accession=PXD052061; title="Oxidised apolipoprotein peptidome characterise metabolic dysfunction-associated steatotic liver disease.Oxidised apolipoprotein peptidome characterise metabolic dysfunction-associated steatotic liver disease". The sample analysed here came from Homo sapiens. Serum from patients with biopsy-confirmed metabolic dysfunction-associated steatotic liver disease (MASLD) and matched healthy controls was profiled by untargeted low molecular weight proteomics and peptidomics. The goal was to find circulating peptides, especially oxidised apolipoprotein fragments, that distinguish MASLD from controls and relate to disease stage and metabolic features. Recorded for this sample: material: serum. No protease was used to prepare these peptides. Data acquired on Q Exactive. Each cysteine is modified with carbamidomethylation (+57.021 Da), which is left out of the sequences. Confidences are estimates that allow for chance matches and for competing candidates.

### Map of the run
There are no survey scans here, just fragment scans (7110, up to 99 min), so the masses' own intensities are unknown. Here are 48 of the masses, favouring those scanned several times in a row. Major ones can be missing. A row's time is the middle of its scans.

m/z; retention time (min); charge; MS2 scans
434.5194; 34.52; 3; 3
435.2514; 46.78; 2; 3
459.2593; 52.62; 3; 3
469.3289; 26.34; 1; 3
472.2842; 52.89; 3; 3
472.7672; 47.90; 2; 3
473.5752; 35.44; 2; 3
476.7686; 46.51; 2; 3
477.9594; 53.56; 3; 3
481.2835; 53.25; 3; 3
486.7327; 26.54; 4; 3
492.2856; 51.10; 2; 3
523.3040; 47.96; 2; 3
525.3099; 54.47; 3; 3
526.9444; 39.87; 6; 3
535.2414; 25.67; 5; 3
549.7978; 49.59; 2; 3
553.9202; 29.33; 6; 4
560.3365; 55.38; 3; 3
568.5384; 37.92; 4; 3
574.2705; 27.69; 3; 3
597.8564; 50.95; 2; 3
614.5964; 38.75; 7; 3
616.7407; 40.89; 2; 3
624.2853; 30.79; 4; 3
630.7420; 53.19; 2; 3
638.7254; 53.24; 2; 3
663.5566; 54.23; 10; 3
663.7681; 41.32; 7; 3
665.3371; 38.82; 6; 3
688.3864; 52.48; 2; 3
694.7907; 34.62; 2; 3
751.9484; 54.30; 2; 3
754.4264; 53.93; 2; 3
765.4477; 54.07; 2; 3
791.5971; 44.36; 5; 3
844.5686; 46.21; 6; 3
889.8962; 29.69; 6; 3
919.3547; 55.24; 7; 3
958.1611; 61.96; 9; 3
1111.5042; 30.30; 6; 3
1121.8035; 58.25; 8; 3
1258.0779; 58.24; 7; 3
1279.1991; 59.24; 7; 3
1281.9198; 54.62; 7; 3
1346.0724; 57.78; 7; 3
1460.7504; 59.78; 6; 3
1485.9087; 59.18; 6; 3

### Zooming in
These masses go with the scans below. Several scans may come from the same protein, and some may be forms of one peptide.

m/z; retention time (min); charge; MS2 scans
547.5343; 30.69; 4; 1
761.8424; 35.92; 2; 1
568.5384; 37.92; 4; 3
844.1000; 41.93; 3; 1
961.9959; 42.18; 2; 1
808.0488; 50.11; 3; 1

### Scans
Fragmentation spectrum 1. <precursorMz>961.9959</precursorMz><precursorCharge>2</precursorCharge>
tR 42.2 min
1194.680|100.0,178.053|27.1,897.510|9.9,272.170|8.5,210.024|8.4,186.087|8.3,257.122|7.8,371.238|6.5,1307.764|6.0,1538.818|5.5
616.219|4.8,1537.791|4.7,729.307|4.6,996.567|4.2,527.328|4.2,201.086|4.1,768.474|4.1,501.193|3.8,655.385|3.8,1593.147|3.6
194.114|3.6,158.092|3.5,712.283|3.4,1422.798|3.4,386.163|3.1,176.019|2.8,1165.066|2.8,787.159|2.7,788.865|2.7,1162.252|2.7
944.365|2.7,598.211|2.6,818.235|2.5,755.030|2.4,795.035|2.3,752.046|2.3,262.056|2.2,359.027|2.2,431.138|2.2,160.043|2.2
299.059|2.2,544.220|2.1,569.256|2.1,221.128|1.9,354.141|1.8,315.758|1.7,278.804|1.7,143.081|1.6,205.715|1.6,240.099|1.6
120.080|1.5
Sequence: NAAEDDLPTVELQGVVPR
P(correct): 99%
From: Coagulation factor XIII A chain (F13A1, P00488)
Ion assignments:
143.081 AA internal
158.092 a2
186.087 b2
201.086 AE internal
240.099 b3-NH3
257.122 b3
272.170 y2
371.238 y3
386.163 b4
431.138 AEDD internal
501.193 b5
527.328 y5
598.211 b6-H2O
616.219 b6
655.385 y6
712.283 b7-NH3
729.307 b7
768.474 y7
897.510 y8
1194.680 y11
1307.764 y12
1422.798 y13

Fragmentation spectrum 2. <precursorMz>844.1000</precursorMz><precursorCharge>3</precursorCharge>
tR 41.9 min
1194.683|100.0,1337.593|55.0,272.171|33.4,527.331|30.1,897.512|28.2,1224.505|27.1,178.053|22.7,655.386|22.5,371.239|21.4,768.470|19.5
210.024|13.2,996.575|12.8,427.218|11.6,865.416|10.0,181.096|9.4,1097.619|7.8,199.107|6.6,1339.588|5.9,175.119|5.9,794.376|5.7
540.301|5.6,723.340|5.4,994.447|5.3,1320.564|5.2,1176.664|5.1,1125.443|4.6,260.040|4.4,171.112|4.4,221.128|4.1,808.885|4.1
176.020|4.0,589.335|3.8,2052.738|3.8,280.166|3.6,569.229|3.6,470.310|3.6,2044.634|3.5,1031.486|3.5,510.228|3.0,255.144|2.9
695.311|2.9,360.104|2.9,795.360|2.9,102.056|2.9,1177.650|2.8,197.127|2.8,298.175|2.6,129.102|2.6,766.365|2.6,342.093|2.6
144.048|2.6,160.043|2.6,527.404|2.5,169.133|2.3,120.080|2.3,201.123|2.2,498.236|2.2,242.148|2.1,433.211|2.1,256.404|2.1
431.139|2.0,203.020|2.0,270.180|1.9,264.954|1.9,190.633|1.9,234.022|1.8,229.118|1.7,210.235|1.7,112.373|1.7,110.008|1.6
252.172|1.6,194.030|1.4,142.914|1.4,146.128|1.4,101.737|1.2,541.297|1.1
Sequence: VPPNNSNAAEDDLPTVELQGVVPR-(amid)
P(correct): 85%
From: Coagulation factor XIII A chain (F13A1, P00488)
Ion assignments:
102.056 imm E
169.133 a2
197.127 b2
280.166 PTV-H2O internal
298.175 PTV internal
342.093 EDD-H2O internal
360.104 EDD internal
427.218 DLPT internal
431.139 AEDD internal
510.228 PPNNS internal
540.301 PTVEL internal
723.340 b7
794.376 b8
865.416 b9
994.447 b10
1176.664 y11-NH3
1224.505 b12
1320.564 b13-NH3
1337.593 b13

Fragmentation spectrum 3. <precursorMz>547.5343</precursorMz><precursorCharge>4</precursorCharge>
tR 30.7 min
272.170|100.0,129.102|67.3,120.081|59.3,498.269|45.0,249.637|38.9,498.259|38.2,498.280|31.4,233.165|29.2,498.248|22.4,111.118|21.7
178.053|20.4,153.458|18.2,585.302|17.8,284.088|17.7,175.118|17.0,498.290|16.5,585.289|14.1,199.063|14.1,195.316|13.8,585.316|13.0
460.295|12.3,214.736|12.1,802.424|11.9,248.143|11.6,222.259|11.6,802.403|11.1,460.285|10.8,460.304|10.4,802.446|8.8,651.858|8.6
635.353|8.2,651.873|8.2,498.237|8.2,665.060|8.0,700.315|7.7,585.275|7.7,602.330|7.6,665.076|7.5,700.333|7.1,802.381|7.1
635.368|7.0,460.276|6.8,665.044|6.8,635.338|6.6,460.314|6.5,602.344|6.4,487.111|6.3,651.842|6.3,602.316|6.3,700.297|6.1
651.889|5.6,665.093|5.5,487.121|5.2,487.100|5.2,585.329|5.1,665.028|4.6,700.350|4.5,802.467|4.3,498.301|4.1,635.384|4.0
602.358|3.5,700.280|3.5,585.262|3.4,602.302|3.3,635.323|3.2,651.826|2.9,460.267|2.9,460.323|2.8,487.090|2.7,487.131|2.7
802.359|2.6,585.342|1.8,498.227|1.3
Sequence: FLKAVDTNRASVGQDSPEPR
P(correct): 90%
From: Plexin domain-containing protein 2 (PLXDC2, Q6UX71)
Ion assignments:
120.081 imm F
175.118 y1
233.165 a2
249.637 y4^2
272.170 y2
460.295 b4
498.269 y4
585.302 y5
602.330 b11^2
651.858 b12^2
700.333 y6

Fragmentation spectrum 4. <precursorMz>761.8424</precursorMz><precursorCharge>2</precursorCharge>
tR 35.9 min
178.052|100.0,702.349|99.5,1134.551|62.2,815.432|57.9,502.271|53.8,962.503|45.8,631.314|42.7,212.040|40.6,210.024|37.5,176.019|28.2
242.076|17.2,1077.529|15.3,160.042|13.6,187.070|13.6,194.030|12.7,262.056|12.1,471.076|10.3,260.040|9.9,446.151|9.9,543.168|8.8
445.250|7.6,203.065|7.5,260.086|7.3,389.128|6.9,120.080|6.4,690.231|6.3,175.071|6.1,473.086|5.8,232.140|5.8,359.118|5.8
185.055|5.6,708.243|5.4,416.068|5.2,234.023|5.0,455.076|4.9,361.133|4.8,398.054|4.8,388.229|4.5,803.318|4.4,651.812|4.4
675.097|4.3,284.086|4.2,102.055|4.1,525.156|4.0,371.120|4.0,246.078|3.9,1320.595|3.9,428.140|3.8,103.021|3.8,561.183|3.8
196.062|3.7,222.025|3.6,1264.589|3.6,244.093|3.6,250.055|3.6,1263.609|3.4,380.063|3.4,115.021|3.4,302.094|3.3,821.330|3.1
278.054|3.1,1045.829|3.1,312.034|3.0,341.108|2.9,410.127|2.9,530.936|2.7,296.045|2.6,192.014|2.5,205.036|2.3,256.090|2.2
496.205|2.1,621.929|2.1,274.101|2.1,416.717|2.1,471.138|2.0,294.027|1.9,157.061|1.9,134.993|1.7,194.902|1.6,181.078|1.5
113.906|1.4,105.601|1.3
Sequence: DSGEGDFLAEGGGVRG
P(correct): 99%
From: Fibrinogen alpha chain (FGA, P02671)
Ion assignments:
102.055 imm E
120.080 imm F
175.071 a2
185.055 b2-H2O
187.070 GE internal
203.065 b2
232.140 y2
242.076 b3-H2O
244.093 GEG internal
256.090 SGE-H2O internal
260.086 b3
274.101 SGE internal
284.086 EGD-H2O internal
302.094 EGD internal
359.118 GEGD internal
361.133 a4
371.120 b4-H2O
388.229 y4
389.128 b4
428.140 b5-H2O
445.250 y5
446.151 b5
502.271 y6
543.168 b6-H2O
561.183 b6
631.314 y7
651.812 y14-H2O^2
690.231 b7-H2O
702.349 y8
708.243 b7
803.318 b8-H2O
815.432 y9
821.330 b8
962.503 y10
1077.529 y11
1134.551 y12

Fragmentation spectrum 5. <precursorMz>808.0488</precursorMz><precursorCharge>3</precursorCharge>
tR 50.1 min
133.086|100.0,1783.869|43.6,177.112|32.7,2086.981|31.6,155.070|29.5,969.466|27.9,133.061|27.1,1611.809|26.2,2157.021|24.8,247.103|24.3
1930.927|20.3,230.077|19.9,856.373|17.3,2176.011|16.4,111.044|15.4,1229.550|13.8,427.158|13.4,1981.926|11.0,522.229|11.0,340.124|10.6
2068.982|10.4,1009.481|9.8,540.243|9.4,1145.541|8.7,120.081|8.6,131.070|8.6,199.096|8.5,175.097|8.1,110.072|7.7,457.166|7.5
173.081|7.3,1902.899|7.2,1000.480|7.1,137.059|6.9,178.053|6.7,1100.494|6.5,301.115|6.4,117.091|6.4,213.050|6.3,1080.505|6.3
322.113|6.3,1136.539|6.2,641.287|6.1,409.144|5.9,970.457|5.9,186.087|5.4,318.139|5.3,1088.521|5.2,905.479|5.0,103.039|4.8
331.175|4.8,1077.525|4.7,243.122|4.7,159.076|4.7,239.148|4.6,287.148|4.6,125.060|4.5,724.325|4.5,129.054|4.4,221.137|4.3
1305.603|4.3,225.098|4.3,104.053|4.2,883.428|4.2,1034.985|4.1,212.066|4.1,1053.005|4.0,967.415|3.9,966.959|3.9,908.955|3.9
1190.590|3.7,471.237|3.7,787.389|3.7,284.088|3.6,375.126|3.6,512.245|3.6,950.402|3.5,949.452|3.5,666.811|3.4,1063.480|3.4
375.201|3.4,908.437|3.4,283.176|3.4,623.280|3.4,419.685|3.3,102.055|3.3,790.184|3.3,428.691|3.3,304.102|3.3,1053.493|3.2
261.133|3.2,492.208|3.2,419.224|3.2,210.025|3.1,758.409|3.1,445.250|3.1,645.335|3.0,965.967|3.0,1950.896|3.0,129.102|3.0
Sequence: DSHSLTTNIMEILRGDFSSANN
P(correct): 99%
From: Fibrinogen alpha chain (FGA, P02671)
Ion assignments:
102.055 imm E
104.053 imm M
110.072 imm H
120.081 imm F
133.061 y1
159.076 SA internal
186.087 AN internal
225.098 SH internal
230.077 y2-NH3
247.103 y2
301.115 y3-NH3
318.139 y3
322.113 b3-H2O
340.124 b3
409.144 b4-H2O
419.685 b8-H2O^2
427.158 b4
428.691 b8^2
492.208 y5
512.245 a5
522.229 b5-H2O
540.243 b5
623.280 b6-H2O
641.287 b6
724.325 b7-H2O
856.373 b8
883.428 b16-H2O^2
950.402 y9-NH3
965.967 b17^2
967.415 y9
969.466 b9
1000.480 b18-H2O^2
1009.481 b18^2
1053.005 b19^2
1063.480 y10-NH3
1080.505 y10
1088.521 b20^2
1100.494 b10
1136.539 b21-H2O^2
1145.541 b21^2
1229.550 b11
1305.603 y12-NH3
1611.809 b14
1783.869 b16
1930.927 b17
2086.981 b19-H2O
2176.011 b20

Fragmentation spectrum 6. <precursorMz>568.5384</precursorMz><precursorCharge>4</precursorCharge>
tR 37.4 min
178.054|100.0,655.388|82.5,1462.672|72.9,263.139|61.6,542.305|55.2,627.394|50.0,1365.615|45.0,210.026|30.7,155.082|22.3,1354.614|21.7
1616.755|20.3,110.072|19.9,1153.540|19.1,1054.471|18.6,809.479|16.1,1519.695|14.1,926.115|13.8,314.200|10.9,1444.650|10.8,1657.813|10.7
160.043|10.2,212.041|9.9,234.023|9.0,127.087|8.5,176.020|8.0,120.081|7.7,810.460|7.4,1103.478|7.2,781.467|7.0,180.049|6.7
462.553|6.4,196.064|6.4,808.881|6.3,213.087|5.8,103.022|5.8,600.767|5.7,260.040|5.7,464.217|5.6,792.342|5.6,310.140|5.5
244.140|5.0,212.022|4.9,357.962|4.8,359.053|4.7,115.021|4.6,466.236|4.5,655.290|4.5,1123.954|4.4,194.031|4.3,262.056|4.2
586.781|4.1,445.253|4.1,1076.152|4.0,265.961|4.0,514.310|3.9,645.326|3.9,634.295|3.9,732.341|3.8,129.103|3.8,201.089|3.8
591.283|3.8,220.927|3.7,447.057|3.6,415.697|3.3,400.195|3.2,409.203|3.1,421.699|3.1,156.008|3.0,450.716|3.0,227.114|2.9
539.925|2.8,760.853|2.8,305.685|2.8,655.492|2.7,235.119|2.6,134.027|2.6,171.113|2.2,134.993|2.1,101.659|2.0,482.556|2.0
Sequence: SRQLGLPGPPDVPDHAAYHPF
P(correct): 99%
From: Inter-alpha-trypsin inhibitor heavy chain H4 (ITIH4, Q14624)
Ion assignments:
110.072 imm H
120.081 imm F
127.087 PG-CO internal
155.082 PG internal
171.113 LG internal
213.087 PD internal
227.114 b2-NH3
235.119 HP internal
244.140 b2
263.139 y2
310.140 PPD internal
400.195 y3
421.699 y7^2
445.253 b9-NH3^2
514.310 a5
542.305 b5
627.394 a6
634.295 y5
655.388 b6
808.881 y15^2
1054.471 y9
1153.540 y10
1365.615 y12
1444.650 y13-H2O
1462.672 y13
1519.695 y14
1616.755 y15

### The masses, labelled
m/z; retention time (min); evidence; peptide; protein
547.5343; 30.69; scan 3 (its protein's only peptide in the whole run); FLKAVDTNRASVGQDSPEPR; PLXDC2 (rests on one peptide)
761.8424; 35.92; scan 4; DSGEGDFLAEGGGVRG; FGA
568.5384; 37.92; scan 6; SRQLGLPGPPDVPDHAAYHPF; ITIH4
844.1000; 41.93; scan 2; VPPNNSNAAEDDLPTVELQGVVPR-(amid); F13A1
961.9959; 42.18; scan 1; NAAEDDLPTVELQGVVPR; F13A1
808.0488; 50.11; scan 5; DSHSLTTNIMEILRGDFSSANN; FGA

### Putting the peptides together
- Scans 1 and 2: 2 peptides of Coagulation factor XIII A chain (F13A1, P00488). These scans cover residues 15-38 of its 732 residues.
- Scans 4 and 5: 2 peptides of Fibrinogen alpha chain (FGA, P02671). These scans cover residues 21-36 and 101-122 of its 866 residues.